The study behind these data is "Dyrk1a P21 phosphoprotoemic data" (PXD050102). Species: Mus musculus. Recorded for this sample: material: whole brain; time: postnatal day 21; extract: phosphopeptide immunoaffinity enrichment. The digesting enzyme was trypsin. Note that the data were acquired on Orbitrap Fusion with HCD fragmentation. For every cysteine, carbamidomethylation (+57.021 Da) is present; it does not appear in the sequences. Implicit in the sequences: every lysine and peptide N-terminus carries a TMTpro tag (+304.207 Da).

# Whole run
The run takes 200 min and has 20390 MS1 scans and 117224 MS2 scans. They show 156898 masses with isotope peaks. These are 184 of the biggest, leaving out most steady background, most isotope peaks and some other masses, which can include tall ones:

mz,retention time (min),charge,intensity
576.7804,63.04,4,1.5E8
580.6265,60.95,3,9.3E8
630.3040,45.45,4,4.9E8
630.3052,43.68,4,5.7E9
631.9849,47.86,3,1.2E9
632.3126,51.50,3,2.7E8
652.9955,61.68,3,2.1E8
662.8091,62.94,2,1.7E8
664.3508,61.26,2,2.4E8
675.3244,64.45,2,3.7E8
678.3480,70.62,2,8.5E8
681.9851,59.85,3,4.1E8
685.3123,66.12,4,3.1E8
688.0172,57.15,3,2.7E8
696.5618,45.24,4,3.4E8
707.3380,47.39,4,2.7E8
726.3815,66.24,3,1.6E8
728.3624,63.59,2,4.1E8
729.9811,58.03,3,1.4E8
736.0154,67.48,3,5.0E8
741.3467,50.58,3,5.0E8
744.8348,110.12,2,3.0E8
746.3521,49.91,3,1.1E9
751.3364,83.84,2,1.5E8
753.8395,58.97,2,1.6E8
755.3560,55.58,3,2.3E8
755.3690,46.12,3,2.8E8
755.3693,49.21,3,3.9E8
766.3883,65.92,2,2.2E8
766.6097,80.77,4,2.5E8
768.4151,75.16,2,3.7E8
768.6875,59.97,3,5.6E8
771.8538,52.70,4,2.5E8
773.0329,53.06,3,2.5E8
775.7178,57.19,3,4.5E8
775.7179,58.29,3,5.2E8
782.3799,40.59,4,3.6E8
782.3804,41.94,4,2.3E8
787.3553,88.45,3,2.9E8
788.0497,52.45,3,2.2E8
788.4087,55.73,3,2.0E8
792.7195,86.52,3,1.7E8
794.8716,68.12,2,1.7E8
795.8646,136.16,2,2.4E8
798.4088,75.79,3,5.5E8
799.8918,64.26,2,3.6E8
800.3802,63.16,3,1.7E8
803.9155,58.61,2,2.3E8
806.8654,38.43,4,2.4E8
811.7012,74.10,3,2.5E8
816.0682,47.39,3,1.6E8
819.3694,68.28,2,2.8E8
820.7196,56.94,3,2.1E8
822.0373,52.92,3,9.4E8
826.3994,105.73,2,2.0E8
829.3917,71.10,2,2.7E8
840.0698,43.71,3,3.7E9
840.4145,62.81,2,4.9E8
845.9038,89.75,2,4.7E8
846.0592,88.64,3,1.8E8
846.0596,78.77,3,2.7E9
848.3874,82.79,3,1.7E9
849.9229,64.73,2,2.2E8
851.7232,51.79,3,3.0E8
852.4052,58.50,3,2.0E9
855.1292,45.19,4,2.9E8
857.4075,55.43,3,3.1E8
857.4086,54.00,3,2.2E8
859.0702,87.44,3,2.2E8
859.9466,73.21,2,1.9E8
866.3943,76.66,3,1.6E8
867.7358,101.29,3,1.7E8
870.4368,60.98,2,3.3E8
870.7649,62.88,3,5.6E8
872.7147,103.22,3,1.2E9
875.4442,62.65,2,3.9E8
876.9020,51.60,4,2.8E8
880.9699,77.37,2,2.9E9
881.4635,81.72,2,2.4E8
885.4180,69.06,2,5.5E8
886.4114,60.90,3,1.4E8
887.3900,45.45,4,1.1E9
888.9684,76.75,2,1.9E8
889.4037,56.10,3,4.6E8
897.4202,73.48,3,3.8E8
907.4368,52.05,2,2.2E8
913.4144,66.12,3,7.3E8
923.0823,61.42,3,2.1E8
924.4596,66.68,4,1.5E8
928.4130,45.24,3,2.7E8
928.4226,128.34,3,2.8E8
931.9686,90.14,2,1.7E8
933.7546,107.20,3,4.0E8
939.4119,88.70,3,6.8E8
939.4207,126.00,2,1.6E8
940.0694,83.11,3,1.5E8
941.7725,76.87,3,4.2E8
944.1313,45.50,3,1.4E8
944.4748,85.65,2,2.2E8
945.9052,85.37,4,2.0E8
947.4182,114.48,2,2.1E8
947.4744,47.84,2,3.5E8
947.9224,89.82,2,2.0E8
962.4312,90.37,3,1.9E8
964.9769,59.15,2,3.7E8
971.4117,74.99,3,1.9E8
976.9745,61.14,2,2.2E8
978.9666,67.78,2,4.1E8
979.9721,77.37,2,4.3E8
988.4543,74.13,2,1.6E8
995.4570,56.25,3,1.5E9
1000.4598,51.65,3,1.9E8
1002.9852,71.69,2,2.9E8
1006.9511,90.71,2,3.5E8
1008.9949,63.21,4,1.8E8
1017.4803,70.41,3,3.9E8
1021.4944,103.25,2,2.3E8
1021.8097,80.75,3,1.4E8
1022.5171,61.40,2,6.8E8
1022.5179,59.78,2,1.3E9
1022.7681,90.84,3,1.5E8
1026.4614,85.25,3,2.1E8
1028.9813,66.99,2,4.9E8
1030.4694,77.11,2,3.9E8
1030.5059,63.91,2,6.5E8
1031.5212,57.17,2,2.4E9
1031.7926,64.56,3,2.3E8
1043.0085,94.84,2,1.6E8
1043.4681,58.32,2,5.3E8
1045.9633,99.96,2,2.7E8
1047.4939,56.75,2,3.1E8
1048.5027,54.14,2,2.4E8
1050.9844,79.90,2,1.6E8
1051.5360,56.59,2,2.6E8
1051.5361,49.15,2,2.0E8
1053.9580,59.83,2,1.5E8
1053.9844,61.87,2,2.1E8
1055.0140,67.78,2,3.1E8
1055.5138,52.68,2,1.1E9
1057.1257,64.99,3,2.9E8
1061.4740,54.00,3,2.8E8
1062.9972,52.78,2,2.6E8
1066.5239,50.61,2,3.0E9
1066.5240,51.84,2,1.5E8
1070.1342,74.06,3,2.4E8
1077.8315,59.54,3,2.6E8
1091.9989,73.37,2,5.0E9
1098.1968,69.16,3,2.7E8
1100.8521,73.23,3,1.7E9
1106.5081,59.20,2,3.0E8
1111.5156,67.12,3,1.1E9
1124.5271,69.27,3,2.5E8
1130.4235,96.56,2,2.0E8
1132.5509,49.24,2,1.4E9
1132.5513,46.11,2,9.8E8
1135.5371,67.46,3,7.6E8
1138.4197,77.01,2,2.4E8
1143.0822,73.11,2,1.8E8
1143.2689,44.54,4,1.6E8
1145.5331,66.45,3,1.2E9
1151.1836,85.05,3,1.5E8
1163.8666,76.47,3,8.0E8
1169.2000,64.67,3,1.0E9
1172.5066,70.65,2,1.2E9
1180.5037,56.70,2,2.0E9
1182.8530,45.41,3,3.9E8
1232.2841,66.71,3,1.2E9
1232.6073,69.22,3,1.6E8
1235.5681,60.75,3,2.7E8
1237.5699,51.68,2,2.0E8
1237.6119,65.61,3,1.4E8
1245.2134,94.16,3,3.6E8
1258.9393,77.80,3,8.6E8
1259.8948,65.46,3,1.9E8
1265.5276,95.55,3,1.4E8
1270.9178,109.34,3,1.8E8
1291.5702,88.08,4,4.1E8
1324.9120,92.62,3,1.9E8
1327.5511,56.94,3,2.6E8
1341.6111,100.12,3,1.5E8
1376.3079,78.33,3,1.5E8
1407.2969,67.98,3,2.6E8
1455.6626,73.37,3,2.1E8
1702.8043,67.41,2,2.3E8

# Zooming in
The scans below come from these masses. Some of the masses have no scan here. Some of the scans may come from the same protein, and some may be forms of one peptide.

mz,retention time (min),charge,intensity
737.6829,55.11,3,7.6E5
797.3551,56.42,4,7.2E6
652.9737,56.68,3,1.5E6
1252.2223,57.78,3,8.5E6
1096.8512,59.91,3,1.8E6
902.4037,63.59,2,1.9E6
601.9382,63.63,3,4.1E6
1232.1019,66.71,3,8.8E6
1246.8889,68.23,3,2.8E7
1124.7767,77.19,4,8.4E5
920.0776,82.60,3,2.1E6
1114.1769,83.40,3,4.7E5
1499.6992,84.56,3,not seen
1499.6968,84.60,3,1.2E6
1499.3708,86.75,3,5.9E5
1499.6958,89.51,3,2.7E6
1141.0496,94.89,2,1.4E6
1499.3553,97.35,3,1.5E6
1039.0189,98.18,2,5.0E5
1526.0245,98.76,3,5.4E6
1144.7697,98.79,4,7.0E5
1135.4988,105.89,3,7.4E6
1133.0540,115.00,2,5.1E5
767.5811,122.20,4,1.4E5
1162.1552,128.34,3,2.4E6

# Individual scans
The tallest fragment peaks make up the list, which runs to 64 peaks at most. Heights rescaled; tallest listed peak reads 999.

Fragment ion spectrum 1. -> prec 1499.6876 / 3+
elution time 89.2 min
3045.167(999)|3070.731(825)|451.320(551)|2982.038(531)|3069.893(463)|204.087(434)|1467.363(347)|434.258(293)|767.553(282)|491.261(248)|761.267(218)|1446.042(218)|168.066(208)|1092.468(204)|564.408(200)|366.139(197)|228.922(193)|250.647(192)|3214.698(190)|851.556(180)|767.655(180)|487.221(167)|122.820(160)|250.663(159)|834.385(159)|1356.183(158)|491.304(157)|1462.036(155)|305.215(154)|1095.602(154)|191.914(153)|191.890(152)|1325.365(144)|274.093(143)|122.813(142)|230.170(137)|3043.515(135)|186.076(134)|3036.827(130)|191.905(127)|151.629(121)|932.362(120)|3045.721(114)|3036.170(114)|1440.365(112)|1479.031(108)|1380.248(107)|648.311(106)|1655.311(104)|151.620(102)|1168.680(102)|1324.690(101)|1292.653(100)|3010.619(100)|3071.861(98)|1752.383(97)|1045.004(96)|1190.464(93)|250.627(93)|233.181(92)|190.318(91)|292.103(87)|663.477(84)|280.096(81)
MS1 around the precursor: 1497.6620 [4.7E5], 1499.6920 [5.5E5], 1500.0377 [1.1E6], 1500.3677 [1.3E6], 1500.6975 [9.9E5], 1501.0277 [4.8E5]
Ions assigned: tag ion 305.22, b1 434.26, y1 451.32, y2 564.41, y3 663.48, b5-H3PO4 834.39, y5 851.56, b5 932.36, b7-H3PO4 1092.47, y8 1168.68, b7 1190.46
Best hit: ES[Phospho]ESDQ[Deamidated]EPEEEIGM[Oxidation]TSEKNDETESTETSVLK (confidence 75%); alternatively ES[Phospho]ESDQEPEEEIGM[Oxidation]TSEKN[Deamidated]DETESTETSVLK (confidence 10%)
Protein: Ankyrin-2 (Ank2, Q8C8R3)

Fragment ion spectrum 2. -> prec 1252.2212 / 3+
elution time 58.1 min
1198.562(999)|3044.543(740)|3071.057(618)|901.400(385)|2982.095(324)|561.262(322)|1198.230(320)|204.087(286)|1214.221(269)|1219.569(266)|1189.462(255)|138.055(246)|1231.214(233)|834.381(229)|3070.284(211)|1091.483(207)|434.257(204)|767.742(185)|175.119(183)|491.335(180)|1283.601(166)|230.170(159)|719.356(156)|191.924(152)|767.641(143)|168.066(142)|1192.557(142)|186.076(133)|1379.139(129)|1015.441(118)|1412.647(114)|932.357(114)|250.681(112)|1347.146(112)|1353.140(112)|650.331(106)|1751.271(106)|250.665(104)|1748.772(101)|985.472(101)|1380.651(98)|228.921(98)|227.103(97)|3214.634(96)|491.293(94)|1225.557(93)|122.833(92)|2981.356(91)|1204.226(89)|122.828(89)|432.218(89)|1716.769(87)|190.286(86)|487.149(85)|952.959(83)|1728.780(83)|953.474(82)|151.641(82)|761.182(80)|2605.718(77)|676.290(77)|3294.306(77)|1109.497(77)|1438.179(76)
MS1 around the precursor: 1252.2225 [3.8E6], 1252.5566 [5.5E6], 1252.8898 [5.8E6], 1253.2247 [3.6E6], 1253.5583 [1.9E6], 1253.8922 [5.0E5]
Ions assigned: y1 175.12, y3 432.22, b1 434.26, y4 561.26, b3 650.33, y5 676.29, b4-H3PO4 719.36, b5-H3PO4 834.38, y7 901.40, b5 932.36, y8 1015.44, b7-H3PO4 1091.48, b7 1189.46, p-H3PO4+++ 1219.57, y19++ 1283.60, b21-H3PO4 2981.36
Best hit: ESES[Phospho]DQEPEEEIGM[Oxidation]TSEKNPQDEQER (confidence 85%)
Protein: a variant or close relative of Ankyrin-2 (Ank2, Q8C8R3)

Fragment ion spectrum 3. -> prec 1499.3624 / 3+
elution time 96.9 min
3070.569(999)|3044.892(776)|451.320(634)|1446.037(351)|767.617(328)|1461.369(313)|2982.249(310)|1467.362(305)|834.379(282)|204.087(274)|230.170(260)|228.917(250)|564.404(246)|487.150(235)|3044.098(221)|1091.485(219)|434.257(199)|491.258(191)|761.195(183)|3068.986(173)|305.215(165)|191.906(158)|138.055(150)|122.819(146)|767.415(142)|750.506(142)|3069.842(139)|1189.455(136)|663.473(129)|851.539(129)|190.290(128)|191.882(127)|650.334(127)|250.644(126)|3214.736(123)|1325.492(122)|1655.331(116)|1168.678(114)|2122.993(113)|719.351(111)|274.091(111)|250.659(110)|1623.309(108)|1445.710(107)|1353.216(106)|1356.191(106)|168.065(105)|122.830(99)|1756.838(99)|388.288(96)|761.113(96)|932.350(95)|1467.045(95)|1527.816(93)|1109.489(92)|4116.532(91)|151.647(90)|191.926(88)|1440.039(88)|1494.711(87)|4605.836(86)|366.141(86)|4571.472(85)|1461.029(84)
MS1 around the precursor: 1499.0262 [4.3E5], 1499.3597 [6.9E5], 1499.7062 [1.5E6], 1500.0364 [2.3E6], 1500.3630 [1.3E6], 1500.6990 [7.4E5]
Ions assigned: tag ion 305.22, b1 434.26, y1 451.32, y2 564.40, b3 650.33, y3 663.47, b4-H3PO4 719.35, y4 750.51, b5-H3PO4 834.38, y5 851.54, b5 932.35, b7-H3PO4 1091.49, y8 1168.68, b7 1189.46, y11 1527.82
Best hit: ESES[Phospho]DQEPEEEIGM[Oxidation]TSEKNDETESTETSVLK (confidence 85%)
Protein: Ankyrin-2 (Ank2, Q8C8R3)

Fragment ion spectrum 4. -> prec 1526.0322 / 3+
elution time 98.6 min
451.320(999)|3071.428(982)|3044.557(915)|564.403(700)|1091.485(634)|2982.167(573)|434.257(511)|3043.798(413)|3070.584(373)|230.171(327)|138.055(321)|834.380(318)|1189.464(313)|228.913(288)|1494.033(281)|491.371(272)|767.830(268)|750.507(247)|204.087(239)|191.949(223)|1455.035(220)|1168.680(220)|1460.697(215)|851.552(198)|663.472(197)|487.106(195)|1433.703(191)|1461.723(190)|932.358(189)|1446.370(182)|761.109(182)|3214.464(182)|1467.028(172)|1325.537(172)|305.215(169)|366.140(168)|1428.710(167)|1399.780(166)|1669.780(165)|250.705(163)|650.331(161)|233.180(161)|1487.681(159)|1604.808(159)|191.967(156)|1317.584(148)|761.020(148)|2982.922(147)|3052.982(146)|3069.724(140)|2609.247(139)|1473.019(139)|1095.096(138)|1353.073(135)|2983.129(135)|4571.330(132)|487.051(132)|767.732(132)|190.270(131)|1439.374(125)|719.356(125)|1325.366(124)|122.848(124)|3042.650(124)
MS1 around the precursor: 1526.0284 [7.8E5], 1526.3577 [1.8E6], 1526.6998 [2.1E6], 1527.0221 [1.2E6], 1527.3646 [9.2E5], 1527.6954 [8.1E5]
Ions assigned: tag ion 305.22, b1 434.26, y1 451.32, y2 564.40, b3 650.33, y3 663.47, b4-H3PO4 719.36, y4 750.51, b5-H3PO4 834.38, y5 851.55, b5 932.36, b7-H3PO4 1091.49, y14++ 1095.10, y8 1168.68, b7 1189.46, b9-H3PO4 1317.58
Best hit: ESES[Phospho]DQEPEEEIGM[Oxidation]TS[Phospho]EKNDETESTETSVLK (confidence 50%); alternatively ESES[Phospho]DQEPEEEIGM[Oxidation]T[Phospho]SEKNDETESTETSVLK (confidence 30%); alternatively ESES[Phospho]DQEPEEEIGM[Oxidation]TSEKNDET[Phospho]ESTETSVLK (confidence 5%)
Protein: Ankyrin-2 (Ank2, Q8C8R3)

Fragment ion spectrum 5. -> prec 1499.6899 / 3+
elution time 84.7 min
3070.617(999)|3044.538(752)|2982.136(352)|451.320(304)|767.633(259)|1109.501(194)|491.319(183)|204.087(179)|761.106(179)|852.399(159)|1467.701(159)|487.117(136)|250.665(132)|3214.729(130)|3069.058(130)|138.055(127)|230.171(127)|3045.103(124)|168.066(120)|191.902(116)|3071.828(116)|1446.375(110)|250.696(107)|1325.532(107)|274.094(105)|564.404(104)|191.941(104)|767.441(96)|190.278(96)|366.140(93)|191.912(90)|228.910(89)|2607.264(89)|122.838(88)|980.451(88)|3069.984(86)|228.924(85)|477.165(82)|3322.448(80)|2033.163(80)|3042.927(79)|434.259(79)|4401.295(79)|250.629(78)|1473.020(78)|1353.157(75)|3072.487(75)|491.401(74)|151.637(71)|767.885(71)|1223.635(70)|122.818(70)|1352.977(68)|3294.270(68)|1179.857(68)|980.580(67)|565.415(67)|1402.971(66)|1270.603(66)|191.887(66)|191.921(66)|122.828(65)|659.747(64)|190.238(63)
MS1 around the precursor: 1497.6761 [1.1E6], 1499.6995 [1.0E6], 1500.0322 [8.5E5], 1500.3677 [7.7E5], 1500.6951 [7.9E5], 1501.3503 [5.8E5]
Ions assigned: b1 434.26, y1 451.32, y2 564.40, b5 852.40, b6 980.45, y6 980.58, b7 1109.50
Best hit: ESESDQEPEEEIGM[Oxidation]TSEKNDETES[Phospho]TETSVLK isolated at M+1 (confidence 15%); alternatively ESESDQEPEEEIGM[Oxidation]TS[Phospho]EKNDETESTETSVLK isolated at M+1 (confidence 10%); alternatively ESESDQEPEEEIGM[Oxidation]TSEKNDETEST[Phospho]ETSVLK isolated at M+1 (confidence 10%); alternatively ESESDQEPEEEIGM[Oxidation]TSEKNDET[Phospho]ESTETSVLK isolated at M+1 (confidence 5%)
Protein: Ankyrin-2 (Ank2, Q8C8R3), if the peptide is right

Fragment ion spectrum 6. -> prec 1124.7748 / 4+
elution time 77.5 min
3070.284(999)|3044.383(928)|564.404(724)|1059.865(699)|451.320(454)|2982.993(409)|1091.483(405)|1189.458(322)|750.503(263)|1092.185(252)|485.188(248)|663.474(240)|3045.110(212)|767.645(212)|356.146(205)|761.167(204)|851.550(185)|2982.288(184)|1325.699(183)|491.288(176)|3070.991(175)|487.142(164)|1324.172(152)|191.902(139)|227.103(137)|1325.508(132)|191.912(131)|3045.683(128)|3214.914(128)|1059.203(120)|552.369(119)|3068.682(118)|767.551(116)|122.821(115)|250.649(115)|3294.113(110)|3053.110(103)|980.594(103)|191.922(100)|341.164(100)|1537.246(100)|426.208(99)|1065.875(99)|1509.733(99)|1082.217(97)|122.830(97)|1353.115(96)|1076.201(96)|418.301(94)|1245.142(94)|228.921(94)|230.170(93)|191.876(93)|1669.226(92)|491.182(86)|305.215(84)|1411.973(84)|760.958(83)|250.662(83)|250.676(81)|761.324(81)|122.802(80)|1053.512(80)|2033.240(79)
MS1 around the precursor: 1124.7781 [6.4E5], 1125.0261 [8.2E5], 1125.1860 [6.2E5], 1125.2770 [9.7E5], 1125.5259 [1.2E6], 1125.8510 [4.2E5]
Ions assigned: tag ion 305.22, int. EPE 356.15, y1 451.32, int. EPEE 485.19, y2 564.40, y3 663.47, y4 750.50, y5 851.55, y6 980.59, b7-H3PO4 1091.48, b7 1189.46, y17-NH3++ 1245.14
Best hit: ES[Phospho]ESDQEPEEEIGM[Oxidation]TSEKNDETESTETSVLK (confidence 35%); alternatively ESES[Phospho]DQEPEEEIGM[Oxidation]TSEKNDETESTETSVLK (confidence 25%)
Protein: Ankyrin-2 (Ank2, Q8C8R3), if the peptide is right

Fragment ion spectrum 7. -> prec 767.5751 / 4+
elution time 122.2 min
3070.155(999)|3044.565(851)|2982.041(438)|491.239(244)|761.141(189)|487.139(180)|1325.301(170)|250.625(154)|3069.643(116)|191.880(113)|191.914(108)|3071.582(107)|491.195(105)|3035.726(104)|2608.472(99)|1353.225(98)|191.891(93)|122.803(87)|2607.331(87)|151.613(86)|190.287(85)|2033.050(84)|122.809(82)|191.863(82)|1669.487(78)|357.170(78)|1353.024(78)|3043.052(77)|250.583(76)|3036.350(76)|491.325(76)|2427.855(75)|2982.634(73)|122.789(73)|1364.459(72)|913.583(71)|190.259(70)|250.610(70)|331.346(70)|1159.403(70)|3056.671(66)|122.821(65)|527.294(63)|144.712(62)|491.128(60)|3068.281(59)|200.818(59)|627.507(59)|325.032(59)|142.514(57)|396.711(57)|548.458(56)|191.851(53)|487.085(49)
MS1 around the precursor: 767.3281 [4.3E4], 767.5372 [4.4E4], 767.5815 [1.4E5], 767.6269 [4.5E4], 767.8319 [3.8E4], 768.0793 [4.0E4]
Ions assigned: nothing assigned
Best hit: unidentified

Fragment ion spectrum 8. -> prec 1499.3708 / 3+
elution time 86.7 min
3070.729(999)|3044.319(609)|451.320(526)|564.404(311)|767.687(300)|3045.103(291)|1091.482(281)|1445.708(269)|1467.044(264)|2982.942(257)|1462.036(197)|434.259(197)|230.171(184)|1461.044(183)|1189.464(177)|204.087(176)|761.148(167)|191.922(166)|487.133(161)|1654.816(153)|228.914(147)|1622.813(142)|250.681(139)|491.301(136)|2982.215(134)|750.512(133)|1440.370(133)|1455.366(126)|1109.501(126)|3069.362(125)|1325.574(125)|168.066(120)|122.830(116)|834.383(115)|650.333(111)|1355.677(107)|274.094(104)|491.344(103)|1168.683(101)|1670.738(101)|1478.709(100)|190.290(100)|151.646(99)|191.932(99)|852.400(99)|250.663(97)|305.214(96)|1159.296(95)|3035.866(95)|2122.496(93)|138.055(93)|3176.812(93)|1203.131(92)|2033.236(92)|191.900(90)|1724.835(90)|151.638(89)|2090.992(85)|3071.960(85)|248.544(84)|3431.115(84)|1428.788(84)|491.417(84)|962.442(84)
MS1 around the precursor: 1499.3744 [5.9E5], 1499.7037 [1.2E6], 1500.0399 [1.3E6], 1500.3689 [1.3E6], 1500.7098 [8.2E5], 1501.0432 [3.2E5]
Same precursor as scan 3, but 10 min earlier. Shared peaks include that scan's b1, b3, b7, y1, y2, y4 and y8.
Ions assigned: tag ion 305.21, b1 434.26, y1 451.32, y2 564.40, b3 650.33, y4 750.51, b5-H3PO4 834.38, b6-H3PO4 962.44, b7-H3PO4 1091.48, y8 1168.68, b7 1189.46, y16++ 1203.13, y19++ 1355.68
Best hit: ESES[Phospho]DQEPEEEIGM[Oxidation]TSEKNDETESTETSVLK (confidence 85%)
Protein: Ankyrin-2 (Ank2, Q8C8R3)

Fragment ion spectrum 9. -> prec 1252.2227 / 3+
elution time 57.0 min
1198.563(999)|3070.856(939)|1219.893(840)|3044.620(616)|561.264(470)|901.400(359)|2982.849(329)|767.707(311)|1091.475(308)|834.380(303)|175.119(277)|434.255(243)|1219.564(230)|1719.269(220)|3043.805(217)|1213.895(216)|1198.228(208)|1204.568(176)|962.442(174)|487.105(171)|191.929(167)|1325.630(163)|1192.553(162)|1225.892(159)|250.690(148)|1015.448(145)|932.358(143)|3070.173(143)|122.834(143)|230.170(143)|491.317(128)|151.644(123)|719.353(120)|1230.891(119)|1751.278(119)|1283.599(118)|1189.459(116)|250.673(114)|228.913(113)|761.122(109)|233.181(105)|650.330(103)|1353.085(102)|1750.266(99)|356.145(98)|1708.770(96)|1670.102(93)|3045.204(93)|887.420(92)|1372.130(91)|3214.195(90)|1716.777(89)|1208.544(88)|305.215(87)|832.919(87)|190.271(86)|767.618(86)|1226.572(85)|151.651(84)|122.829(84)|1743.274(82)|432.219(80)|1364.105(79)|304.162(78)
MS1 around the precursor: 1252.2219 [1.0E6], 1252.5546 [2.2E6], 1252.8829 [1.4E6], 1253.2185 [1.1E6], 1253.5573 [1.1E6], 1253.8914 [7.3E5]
The same precursor as scan 2. Shared peaks include scan 2's b5, b7, y1, y3, y4, y7, y8 and y19++.
Ions assigned: y1 175.12, y2 304.16, tag ion 305.22, int. EPE 356.15, y3 432.22, b1 434.26, y4 561.26, b3 650.33, b4-H3PO4 719.35, b5-H3PO4 834.38, y7 901.40, b5 932.36, b6-H3PO4 962.44, y8 1015.45, b7-H3PO4 1091.48, b7 1189.46, p-H3PO4+++ 1219.56, p-H3PO4+++ 13C 1219.89, y18-NH3++ 1226.57, p-CH4SO+++ 1230.89, y19++ 1283.60
Best hit: ESES[Phospho]DQEPEEEIGM[Oxidation]TSEKNPQDEQER (confidence 85%)
Protein: a variant or close relative of Ankyrin-2 (Ank2, Q8C8R3)

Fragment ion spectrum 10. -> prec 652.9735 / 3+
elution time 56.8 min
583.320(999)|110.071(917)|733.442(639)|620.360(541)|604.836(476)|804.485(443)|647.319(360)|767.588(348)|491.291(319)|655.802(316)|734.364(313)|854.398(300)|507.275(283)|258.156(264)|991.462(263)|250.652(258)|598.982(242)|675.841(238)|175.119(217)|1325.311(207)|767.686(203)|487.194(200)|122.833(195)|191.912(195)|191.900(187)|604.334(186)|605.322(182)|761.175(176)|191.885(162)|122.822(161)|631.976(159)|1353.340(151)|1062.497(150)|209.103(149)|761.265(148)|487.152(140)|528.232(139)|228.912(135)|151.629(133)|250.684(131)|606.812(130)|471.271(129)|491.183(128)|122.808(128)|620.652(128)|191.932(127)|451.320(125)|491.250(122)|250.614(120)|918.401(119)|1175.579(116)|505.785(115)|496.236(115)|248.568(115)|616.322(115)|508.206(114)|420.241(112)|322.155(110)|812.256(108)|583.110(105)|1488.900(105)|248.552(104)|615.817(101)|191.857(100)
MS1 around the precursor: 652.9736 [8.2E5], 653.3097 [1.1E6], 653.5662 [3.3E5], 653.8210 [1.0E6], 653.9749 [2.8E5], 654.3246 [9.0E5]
Ions assigned: imm H 110.07, y1 175.12, y2-CH4SO 258.16, y2 322.16, b1 420.24, b6++ 471.27, b7-H3PO4++ 505.79, b2 507.28, y9-H3PO4++ 528.23, y5-CH4SO 583.32, b9-H3PO4++ 606.81, b3 620.36, y5 647.32, b9++ 655.80, b4 733.44, b5 804.49, y8-H3PO4 918.40
Best hit: DSLLAHS[Phospho]SDPVEM[Oxidation]R (confidence 90%); alternatively DSLLAHSS[Phospho]DPVEM[Oxidation]R (confidence 10%)
Protein: Receptor-type tyrosine-protein phosphatase F (Ptprf, A2A8L5)

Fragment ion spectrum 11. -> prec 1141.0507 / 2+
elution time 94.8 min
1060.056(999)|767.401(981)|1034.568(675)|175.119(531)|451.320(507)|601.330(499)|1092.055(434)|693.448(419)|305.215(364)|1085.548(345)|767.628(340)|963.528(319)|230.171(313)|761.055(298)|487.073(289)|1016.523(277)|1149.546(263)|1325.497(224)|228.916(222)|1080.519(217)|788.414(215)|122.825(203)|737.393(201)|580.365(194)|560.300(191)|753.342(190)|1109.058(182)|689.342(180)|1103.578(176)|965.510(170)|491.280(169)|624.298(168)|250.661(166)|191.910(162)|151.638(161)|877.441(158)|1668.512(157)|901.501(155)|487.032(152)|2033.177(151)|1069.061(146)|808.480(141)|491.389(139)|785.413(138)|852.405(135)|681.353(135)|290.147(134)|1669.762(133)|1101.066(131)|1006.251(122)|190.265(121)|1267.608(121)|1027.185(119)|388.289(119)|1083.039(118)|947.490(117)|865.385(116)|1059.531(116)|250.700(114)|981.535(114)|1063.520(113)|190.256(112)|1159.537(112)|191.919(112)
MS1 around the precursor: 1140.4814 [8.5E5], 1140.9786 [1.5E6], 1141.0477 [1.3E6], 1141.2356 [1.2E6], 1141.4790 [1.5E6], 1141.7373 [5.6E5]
Ions assigned: tag ion 305.22, y1 451.32, b3-CH4SO 560.30, y2 580.37, b3 624.30, b4-CH4SO 689.34, y3 693.45, b4 753.34, b5-CH4SO 788.41, y4 808.48, b5 852.41, b6-CH4SO 901.50, b6-H2O 947.49, b7-CH4SO 1016.52, y6 1034.57, b7 1080.52, p-H3PO4++ 1092.06, y7-H3PO4 1103.58, b8-H3PO4 1149.55
Best hit: GM[Oxidation]DEVLDS[Phospho]PEDLEK (confidence 99%)
Protein: Ankyrin-2 (Ank2, Q8C8R3)

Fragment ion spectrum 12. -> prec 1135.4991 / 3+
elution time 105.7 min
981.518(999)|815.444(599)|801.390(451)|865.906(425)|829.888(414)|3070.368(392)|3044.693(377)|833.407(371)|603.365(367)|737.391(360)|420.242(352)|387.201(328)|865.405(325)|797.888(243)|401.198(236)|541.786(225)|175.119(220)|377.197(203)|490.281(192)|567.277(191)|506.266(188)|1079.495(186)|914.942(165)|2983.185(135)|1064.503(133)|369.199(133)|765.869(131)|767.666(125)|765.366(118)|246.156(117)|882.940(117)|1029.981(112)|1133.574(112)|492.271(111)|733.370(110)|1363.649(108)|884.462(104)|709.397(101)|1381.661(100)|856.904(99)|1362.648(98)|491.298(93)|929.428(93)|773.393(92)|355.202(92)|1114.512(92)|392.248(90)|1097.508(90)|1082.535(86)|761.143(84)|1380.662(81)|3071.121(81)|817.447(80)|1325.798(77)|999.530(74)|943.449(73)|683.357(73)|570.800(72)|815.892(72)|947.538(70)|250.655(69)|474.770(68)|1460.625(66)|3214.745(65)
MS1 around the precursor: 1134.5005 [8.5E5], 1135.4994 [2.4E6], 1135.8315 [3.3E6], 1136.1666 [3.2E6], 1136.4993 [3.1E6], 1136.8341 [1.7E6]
Ions assigned: y1 175.12, y2 246.16, y3 377.20, a1 392.25, b4++ 401.20, b1 420.24, y4 490.28, b6++ 506.27, b7++ 541.79, b2 567.28, y5 603.37, b4-CH4SO 737.39, b12++ 765.37, b12++ 13C 765.87, a4 773.39, b4 801.39, y7 815.44, b13++ 829.89, b14++ 865.41, b14++ 13C 865.91, y8-H3PO4 884.46, b15++ 914.94, b16++ 943.45, y9-H3PO4 981.52, y9 1079.50, b20-H3PO4++ 1114.51
Best hit: DM[Oxidation]PHPLAGSSSEEAVGGDST[Phospho]PS[Phospho]PDLLMAR (confidence 70%); alternatively DM[Oxidation]PHPLAGSSSEEAVGGDS[Phospho]TPS[Phospho]PDLLMAR (confidence 30%)
Protein: Sorting nexin-30 (Snx30, Q8CE50)

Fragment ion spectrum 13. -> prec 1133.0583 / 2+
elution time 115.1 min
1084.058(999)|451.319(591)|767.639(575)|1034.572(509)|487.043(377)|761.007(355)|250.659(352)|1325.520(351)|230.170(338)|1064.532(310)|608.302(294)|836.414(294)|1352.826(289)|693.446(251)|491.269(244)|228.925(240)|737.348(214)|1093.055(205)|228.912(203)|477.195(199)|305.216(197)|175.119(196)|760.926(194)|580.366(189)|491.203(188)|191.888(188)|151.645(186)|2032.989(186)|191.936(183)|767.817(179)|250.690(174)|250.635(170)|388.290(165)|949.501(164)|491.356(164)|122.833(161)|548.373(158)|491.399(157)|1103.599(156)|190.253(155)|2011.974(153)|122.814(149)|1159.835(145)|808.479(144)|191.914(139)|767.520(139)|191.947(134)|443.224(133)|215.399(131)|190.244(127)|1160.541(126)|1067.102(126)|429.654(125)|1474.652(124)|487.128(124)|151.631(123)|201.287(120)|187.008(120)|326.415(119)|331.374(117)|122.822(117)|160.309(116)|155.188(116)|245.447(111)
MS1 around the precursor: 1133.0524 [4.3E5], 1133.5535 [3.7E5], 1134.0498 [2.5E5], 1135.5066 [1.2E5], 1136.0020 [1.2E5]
Relative to scan 11, the neutral mass is about 15.98 Da lighter. Shared peaks include scan 11's y1, y2, y3, y4 and y6. Moved by the same mass: that scan's b3 to 608.30, b4 to 737.35, b5 to 836.41, b7 to 1064.53.
Ions assigned: tag ion 305.22, y1 451.32, y2 580.37, b3 608.30, y3 693.45, b4 737.35, y4 808.48, b5 836.41, b6 949.50, y6 1034.57, b7 1064.53, p-H3PO4++ 1084.06, y7-H3PO4 1103.60, b11-H3PO4 1474.65
Best hit: GMDEVLDS[Phospho]PEDLEK (confidence 99%)
Protein: Ankyrin-2 (Ank2, Q8C8R3)

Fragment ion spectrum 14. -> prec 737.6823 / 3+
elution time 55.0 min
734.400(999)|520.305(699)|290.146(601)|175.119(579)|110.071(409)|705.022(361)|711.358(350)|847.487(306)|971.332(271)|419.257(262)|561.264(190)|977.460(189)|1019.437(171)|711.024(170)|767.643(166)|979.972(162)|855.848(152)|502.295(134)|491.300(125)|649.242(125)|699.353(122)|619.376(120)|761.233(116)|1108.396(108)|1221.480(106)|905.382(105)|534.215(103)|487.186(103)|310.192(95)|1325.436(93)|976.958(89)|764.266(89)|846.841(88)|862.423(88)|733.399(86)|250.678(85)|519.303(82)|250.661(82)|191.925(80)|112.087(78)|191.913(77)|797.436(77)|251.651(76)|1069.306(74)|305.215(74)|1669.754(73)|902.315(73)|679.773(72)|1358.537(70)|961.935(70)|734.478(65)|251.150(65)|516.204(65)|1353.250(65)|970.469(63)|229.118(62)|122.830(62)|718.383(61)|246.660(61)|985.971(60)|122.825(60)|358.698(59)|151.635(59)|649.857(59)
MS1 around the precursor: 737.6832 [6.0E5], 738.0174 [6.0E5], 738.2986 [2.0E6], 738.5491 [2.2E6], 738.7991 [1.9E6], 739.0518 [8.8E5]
Ions assigned: imm R-NH3 112.09, y1 175.12, y2 290.15, tag ion 305.22, y5 561.26, p-H3PO4+++ 705.02, b4 797.44, y8 862.42, y9 977.46
Best hit: YSLEGGRS[Phospho]DSTIPSSDR (confidence 85%)
Protein: a variant or close relative of Ankyrin-2 (Ank2, Q8C8R3)

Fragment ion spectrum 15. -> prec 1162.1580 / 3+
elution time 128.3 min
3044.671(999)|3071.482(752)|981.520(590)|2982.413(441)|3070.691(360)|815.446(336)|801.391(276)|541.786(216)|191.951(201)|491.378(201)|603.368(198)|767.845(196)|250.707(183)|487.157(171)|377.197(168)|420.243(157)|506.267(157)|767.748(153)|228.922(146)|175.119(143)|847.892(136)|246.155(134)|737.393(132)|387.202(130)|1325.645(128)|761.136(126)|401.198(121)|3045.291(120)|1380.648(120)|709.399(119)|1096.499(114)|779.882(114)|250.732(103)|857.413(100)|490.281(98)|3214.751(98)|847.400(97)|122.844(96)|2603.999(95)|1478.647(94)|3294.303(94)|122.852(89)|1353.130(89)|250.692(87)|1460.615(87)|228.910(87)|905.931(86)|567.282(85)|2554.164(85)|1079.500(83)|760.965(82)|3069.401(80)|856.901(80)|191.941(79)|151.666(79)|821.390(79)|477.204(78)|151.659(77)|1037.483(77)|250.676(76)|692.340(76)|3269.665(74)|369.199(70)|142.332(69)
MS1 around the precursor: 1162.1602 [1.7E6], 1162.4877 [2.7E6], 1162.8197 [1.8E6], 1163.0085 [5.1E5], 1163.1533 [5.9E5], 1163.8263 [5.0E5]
Ions assigned: y1 175.12, y2 246.16, y3 377.20, b4++ 401.20, b1 420.24, y4 490.28, b6++ 506.27, b7++ 541.79, b2 567.28, y5 603.37, b4-CH4SO 737.39, b4 801.39, y7 815.45, b15-H3PO4++ 905.93, y9-H3PO4 981.52, y9 1079.50, y14-H3PO4 1478.65
Best hit: DM[Oxidation]PHPLAGS[Phospho]SSEEAVGGDST[Phospho]PS[Phospho]PDLLMAR (confidence 25%); alternatively DM[Oxidation]PHPLAGSS[Phospho]SEEAVGGDST[Phospho]PS[Phospho]PDLLMAR (confidence 25%); alternatively DM[Oxidation]PHPLAGSSS[Phospho]EEAVGGDST[Phospho]PS[Phospho]PDLLMAR (confidence 20%); alternatively DM[Oxidation]PHPLAGS[Phospho]SSEEAVGGDS[Phospho]TPS[Phospho]PDLLMAR (confidence 5%)
Protein: Sorting nexin-30 (Snx30, Q8CE50), if the peptide is right

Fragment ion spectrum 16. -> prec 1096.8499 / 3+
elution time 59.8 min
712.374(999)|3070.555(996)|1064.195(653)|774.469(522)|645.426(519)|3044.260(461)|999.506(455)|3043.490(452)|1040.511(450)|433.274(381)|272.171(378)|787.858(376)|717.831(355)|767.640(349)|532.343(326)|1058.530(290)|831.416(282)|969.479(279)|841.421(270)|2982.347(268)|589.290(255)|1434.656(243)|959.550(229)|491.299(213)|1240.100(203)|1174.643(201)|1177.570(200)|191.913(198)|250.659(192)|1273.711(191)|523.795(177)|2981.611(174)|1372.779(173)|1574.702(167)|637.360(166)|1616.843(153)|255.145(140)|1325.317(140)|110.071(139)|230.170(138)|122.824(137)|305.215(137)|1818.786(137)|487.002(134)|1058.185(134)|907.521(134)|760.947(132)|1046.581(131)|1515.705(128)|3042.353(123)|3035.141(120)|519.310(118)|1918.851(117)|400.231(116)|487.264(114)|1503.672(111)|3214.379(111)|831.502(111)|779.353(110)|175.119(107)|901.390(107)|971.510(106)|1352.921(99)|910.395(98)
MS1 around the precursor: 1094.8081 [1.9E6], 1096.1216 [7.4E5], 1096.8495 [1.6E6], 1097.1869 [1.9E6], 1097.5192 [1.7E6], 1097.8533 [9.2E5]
Ions assigned: imm H 110.07, y1 175.12, y2-NH3 255.15, y2 272.17, tag ion 305.22, y3 400.23, b1 433.27, y4 487.26, b2 532.34, y10++ 589.29, b3 645.43, y6 712.37, y12++ 717.83, b4 774.47, y14-H3PO4++ 787.86, y7 841.42, b6 959.55, y8 969.48, y9 1040.51, b7 1046.58, p-H3PO4+++ 1064.20, b8 1174.64, y10 1177.57, b20-H3PO4++ 1240.10, b9 1273.71, b10 1372.78, y12 1434.66, y13-H3PO4 1503.67, y14-H3PO4 1574.70, b12 1616.84, y16-H3PO4 1818.79
Best hit: QVLEGQSQVVEDAS[Phospho]PCHAQEPQSQPR (confidence 99%)
Protein: 1-aminocyclopropane-1-carboxylate synthase-like protein 1 (Accs, A2AIG8)

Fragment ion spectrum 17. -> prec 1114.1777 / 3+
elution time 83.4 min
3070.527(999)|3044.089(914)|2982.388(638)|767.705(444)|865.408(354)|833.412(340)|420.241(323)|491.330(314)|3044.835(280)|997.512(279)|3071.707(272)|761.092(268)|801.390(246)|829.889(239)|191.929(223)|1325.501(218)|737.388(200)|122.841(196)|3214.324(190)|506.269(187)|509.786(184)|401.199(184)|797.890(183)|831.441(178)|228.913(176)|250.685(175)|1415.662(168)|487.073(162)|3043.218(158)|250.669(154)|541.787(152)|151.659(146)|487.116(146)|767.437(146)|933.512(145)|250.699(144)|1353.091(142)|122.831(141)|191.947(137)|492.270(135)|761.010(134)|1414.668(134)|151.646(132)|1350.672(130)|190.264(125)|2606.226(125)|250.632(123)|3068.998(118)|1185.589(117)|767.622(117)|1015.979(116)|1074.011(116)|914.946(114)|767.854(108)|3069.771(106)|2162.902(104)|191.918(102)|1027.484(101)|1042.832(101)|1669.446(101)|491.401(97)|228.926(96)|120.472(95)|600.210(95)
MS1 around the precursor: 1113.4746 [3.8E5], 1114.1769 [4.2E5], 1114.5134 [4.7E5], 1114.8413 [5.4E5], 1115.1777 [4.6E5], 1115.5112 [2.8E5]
Ions assigned: b4++ 401.20, b1 420.24, b7++ 541.79, b4-CH4SO 737.39, y7-CH4SO 767.44, b4 801.39, b13++ 829.89, y7 831.44, b14++ 865.41, b15++ 914.95, y9-H3PO4 997.51, y11-H3PO4 1185.59, y14-H3PO4 1414.67, y14-H3PO4 13C 1415.66
Best hit: DM[Oxidation]PHPLAGSSSEEAVGGDSTPS[Phospho]PDLLM[Oxidation]AR (confidence 80%); alternatively DM[Oxidation]PHPLAGSSSEEAVGGDST[Phospho]PSPDLLM[Oxidation]AR (confidence 5%)
Protein: Sorting nexin-30 (Snx30, Q8CE50)

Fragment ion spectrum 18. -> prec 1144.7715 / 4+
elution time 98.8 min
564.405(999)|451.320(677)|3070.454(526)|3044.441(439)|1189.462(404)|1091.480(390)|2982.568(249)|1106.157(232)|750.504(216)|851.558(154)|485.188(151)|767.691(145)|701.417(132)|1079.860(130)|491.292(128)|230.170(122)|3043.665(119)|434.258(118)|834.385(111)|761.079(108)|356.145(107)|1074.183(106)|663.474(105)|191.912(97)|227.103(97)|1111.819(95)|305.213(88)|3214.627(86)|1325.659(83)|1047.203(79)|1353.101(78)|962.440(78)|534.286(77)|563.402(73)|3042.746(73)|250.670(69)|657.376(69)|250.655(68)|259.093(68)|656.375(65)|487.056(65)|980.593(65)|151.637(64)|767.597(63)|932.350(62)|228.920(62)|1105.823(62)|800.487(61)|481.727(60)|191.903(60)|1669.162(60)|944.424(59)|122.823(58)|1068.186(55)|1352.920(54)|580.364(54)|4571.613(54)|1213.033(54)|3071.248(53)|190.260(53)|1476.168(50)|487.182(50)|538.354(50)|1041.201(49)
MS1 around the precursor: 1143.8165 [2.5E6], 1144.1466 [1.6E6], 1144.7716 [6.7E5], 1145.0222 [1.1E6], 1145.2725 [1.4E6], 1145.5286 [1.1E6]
Ions assigned: tag ion 305.21, int. EPE 356.15, b1 434.26, y1 451.32, int. EPEE 485.19, y2 564.41, y3 663.47, y4 750.50, b5-H3PO4 834.39, y5 851.56, b5 932.35, b6-H3PO4 962.44, y6 980.59, b7-H3PO4 1091.48, b7 1189.46
Best hit: ES[Phospho]ESDQEPEEEIGM[Oxidation]TS[Phospho]EKNDETESTETSVLK (confidence 20%); alternatively ES[Phospho]ESDQEPEEEIGM[Oxidation]TSEKNDETES[Phospho]TETSVLK (confidence 15%); alternatively ESES[Phospho]DQEPEEEIGM[Oxidation]TS[Phospho]EKNDETESTETSVLK (confidence 10%); alternatively ES[Phospho]ESDQEPEEEIGM[Oxidation]T[Phospho]SEKNDETESTETSVLK (confidence 10%)
Protein: Ankyrin-2 (Ank2, Q8C8R3), if the peptide is right

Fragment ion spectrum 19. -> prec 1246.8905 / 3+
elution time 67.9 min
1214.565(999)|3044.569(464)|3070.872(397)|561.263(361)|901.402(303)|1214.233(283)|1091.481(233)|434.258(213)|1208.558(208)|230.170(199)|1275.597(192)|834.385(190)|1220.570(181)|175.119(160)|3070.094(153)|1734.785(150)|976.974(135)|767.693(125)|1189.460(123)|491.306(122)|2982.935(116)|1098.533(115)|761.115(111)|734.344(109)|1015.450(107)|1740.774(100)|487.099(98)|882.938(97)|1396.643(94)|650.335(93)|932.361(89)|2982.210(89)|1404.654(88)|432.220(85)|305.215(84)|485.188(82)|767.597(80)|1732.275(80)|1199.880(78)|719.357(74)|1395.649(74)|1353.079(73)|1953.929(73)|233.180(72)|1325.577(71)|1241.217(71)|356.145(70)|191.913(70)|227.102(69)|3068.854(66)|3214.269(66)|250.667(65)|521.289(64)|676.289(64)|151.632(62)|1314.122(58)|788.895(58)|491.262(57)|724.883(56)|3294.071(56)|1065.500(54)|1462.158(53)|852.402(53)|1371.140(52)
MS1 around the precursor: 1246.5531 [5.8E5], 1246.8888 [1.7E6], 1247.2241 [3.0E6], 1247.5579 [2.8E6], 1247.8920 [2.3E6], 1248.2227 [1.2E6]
Relative to scan 2, this peptide measures about 15.99 Da lighter. Shared peaks include that scan's b5, b7, y1, y3, y4, y5, y7 and y8. Moved by the same mass, divided by the ion's charge: that scan's y19++ to 1275.60.
Ions assigned: y1 175.12, tag ion 305.22, int. EPE 356.15, y3 432.22, b1 434.26, int. EPEE 485.19, b2 521.29, y4 561.26, b3 650.34, y5 676.29, b4-H3PO4 719.36, y10++ 788.90, b5-H3PO4 834.39, y12++ 882.94, y7 901.40, b5 932.36, y14++ 976.97, y8 1015.45, b7-H3PO4 1091.48, b7 1189.46, p-H3PO4+++ 1214.23, p-H3PO4+++ 13C 1214.57, p-NH3+++ 1241.22, y19++ 1275.60, y21-NH3++ 1395.65
Best hit: ESES[Phospho]DQEPEEEIGMTSEKNPQDEQER (confidence 99%)
Protein: a variant or close relative of Ankyrin-2 (Ank2, Q8C8R3)

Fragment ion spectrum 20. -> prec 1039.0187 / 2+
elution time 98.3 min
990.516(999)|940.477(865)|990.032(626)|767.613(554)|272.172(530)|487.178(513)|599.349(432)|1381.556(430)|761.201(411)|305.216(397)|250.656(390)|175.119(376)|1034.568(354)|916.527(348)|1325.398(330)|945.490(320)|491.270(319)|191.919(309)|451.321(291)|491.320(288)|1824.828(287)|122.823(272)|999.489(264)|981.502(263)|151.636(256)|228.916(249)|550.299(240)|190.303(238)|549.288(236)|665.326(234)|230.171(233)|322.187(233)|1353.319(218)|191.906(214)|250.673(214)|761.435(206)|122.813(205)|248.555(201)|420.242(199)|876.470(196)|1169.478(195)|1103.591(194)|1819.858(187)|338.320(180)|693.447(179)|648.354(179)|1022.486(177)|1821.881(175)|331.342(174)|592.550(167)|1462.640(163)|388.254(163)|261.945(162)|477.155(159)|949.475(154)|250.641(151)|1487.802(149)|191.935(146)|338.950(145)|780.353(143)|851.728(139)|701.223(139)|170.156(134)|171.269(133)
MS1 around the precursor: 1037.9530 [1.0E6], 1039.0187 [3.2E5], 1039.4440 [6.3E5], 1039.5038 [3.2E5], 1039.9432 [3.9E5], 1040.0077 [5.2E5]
Relative to scan 13, this peptide measures about 188.08 Da lighter. The peaks in common include scan 13's y1, y3 and y6. Moved by the same mass: that scan's b6 to 761.44 (b4 here), b7 to 876.47 (b5 here).
Ions assigned: tag ion 305.22, b1 420.24, y1 451.32, b2 549.29, b3 648.35, y3 693.45, b4 761.44, b5 876.47, b6-H3PO4 945.49, p-H3PO4++ 990.03, y6 1034.57, y7-H3PO4 1103.59
Best hit: DEVLDS[Phospho]PEDLEK (confidence 99%)
Protein: Ankyrin-2 (Ank2, Q8C8R3)

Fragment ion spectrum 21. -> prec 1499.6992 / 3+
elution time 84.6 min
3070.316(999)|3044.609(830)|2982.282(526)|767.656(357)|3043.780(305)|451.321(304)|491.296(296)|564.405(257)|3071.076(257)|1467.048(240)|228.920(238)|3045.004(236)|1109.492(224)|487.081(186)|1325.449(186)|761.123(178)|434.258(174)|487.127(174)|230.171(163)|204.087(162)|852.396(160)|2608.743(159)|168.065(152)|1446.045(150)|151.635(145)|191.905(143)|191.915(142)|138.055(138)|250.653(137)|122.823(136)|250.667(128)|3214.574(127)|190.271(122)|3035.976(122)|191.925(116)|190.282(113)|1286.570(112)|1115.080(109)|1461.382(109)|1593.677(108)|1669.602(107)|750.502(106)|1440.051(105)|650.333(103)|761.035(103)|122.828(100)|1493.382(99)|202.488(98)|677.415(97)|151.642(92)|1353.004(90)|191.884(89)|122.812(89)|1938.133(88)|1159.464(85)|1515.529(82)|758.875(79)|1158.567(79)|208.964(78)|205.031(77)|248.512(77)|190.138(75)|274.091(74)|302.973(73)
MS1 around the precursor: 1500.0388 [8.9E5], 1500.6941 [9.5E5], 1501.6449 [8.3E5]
Ions assigned: b1 434.26, y1 451.32, y2 564.41, b3 650.33, y4 750.50, b5 852.40, b7 1109.49, b11 1593.68
Best hit: ESESDQEPEEEIGM[Oxidation]TSEKNDETES[Phospho]TETSVLK isolated at M+1 (confidence 25%); alternatively ESESDQEPEEEIGM[Oxidation]TSEKNDETESTET[Phospho]SVLK isolated at M+1 (confidence 20%); alternatively ESESDQEPEEEIGM[Oxidation]TSEKNDETEST[Phospho]ETSVLK isolated at M+1 (confidence 15%); alternatively ESESDQEPEEEIGM[Oxidation]TS[Phospho]EKNDETESTETSVLK isolated at M+1 (confidence 10%)
Protein: Ankyrin-2 (Ank2, Q8C8R3), if the peptide is right

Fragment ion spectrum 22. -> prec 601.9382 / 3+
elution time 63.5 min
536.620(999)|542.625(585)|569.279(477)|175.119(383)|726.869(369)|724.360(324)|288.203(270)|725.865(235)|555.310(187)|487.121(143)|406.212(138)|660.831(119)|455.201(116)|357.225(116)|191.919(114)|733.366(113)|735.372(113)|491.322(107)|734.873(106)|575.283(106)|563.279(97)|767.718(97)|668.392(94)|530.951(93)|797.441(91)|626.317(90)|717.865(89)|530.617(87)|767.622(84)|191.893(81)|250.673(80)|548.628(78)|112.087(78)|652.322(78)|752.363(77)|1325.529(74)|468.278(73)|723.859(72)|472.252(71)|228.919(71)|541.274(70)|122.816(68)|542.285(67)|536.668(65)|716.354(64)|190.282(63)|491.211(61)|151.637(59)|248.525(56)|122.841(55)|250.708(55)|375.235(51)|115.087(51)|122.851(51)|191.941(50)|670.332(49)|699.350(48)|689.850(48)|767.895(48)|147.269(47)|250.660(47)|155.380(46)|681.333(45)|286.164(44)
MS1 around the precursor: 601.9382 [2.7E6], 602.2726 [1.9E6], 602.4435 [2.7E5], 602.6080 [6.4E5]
Ions assigned: imm R-NH3 112.09, y1 175.12, y2 288.20, y3-H3PO4 357.23, y3 455.20, b1 468.28, y4-H3PO4 472.25, b2 555.31, p-H3PO4+++ 569.28, b9-H3PO4++ 626.32, b3 668.39, b4 797.44
Best hit: YSLEGGRS[Phospho]DS[Phospho]LR (confidence 99%)
Protein: Ankyrin-2 (Ank2, Q8C8R3)

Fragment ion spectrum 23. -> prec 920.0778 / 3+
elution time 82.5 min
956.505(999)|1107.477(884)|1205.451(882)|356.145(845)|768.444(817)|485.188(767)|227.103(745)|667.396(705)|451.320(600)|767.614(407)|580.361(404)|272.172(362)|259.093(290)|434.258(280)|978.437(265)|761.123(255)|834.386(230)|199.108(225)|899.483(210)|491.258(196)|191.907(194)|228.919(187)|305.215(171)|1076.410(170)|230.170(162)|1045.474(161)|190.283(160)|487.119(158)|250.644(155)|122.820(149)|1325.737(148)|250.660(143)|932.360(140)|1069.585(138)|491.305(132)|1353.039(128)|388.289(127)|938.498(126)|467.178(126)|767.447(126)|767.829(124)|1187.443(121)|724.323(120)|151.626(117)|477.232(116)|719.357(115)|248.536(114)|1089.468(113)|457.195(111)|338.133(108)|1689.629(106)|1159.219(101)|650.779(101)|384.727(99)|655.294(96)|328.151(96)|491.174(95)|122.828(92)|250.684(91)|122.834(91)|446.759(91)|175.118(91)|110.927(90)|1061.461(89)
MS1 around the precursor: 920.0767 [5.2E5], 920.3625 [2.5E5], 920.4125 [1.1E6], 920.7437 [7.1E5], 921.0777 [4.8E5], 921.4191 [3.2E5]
Compared with scan 3, this peptide measures about 1737.85 Da lighter. Shared peaks include scan 3's b1, b5 and y1.
Ions assigned: tag ion 305.22, y4++ 384.73, b1 434.26, y1 451.32, y2 580.36, y3 667.40, b4-H3PO4 719.36, y4 768.44, b5-H3PO4 834.39, y5 899.48, b5 932.36, y6-H2O 938.50, y6 956.51, y7 1069.59, b11 1689.63
Best hit: ES[Phospho]ESDQEP[Oxidation]EEEIGMTSEK (confidence 95%)
Protein: Ankyrin-2 (Ank2, Q8C8R3)

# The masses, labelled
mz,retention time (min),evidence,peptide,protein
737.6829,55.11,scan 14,YSLEGGRS[Phospho]DSTIPSSDR,a variant or close relative of Ank2
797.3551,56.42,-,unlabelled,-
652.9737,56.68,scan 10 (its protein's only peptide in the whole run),DSLLAHS[Phospho]SDPVEM[Oxidation]R (site uncertain),Ptprf (rests on one peptide)
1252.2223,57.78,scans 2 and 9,ESES[Phospho]DQEPEEEIGM[Oxidation]TSEKNPQDEQER,a variant or close relative of Ank2
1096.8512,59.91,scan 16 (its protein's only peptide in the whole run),QVLEGQSQVVEDAS[Phospho]PCHAQEPQSQPR,Accs (rests on one peptide)
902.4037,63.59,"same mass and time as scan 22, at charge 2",YSLEGGRS[Phospho]DS[Phospho]LR,Ank2
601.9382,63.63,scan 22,YSLEGGRS[Phospho]DS[Phospho]LR,Ank2
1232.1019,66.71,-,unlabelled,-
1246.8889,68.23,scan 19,ESES[Phospho]DQEPEEEIGMTSEKNPQDEQER,a variant or close relative of Ank2
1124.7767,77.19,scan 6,ES[Phospho]ESDQEPEEEIGM[Oxidation]TSEKNDETESTETSVLK (only a guess),"Ank2, if the peptide is right"
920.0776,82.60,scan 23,ES[Phospho]ESDQEP[Oxidation]EEEIGMTSEK,Ank2
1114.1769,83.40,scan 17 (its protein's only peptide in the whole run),DM[Oxidation]PHPLAGSSSEEAVGGDSTPS[Phospho]PDLLM[Oxidation]AR (site uncertain),Snx30 (rests on one peptide)
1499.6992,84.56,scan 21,ESESDQEPEEEIGM[Oxidation]TSEKNDETES[Phospho]TETSVLK isolated at M+1 (only a guess),"Ank2, if the peptide is right"
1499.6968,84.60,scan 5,ESESDQEPEEEIGM[Oxidation]TSEKNDETES[Phospho]TETSVLK isolated at M+1 (only a guess),"Ank2, if the peptide is right"
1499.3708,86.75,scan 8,ESES[Phospho]DQEPEEEIGM[Oxidation]TSEKNDETESTETSVLK,Ank2
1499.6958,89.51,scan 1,ES[Phospho]ESDQ[Deamidated]EPEEEIGM[Oxidation]TSEKNDETESTETSVLK (uncertain),Ank2
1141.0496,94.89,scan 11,GM[Oxidation]DEVLDS[Phospho]PEDLEK,Ank2
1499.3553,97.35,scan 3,ESES[Phospho]DQEPEEEIGM[Oxidation]TSEKNDETESTETSVLK,Ank2
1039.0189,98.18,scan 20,DEVLDS[Phospho]PEDLEK,Ank2
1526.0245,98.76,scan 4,ESES[Phospho]DQEPEEEIGM[Oxidation]TS[Phospho]EKNDETESTETSVLK (site uncertain),Ank2
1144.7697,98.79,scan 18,ES[Phospho]ESDQEPEEEIGM[Oxidation]TS[Phospho]EKNDETESTETSVLK (only a guess),"Ank2, if the peptide is right"
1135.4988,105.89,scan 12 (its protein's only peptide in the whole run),DM[Oxidation]PHPLAGSSSEEAVGGDST[Phospho]PS[Phospho]PDLLMAR (site uncertain),Snx30 (rests on one peptide)
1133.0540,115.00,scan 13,GMDEVLDS[Phospho]PEDLEK,Ank2
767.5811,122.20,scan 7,unlabelled,-
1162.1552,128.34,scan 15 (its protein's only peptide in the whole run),DM[Oxidation]PHPLAGS[Phospho]SSEEAVGGDST[Phospho]PS[Phospho]PDLLMAR (only a guess),"Snx30, if the peptide is right (rests on one peptide)"

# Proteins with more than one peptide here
- Scans 1, 2, 3, 4, 8, 9, 11, 13, 14, 19, 20, 22 and 23: 7 peptides of Ankyrin-2 (Ank2, Q8C8R3) or of its close relatives. Scans 5, 6, 18 and 21 may belong here too.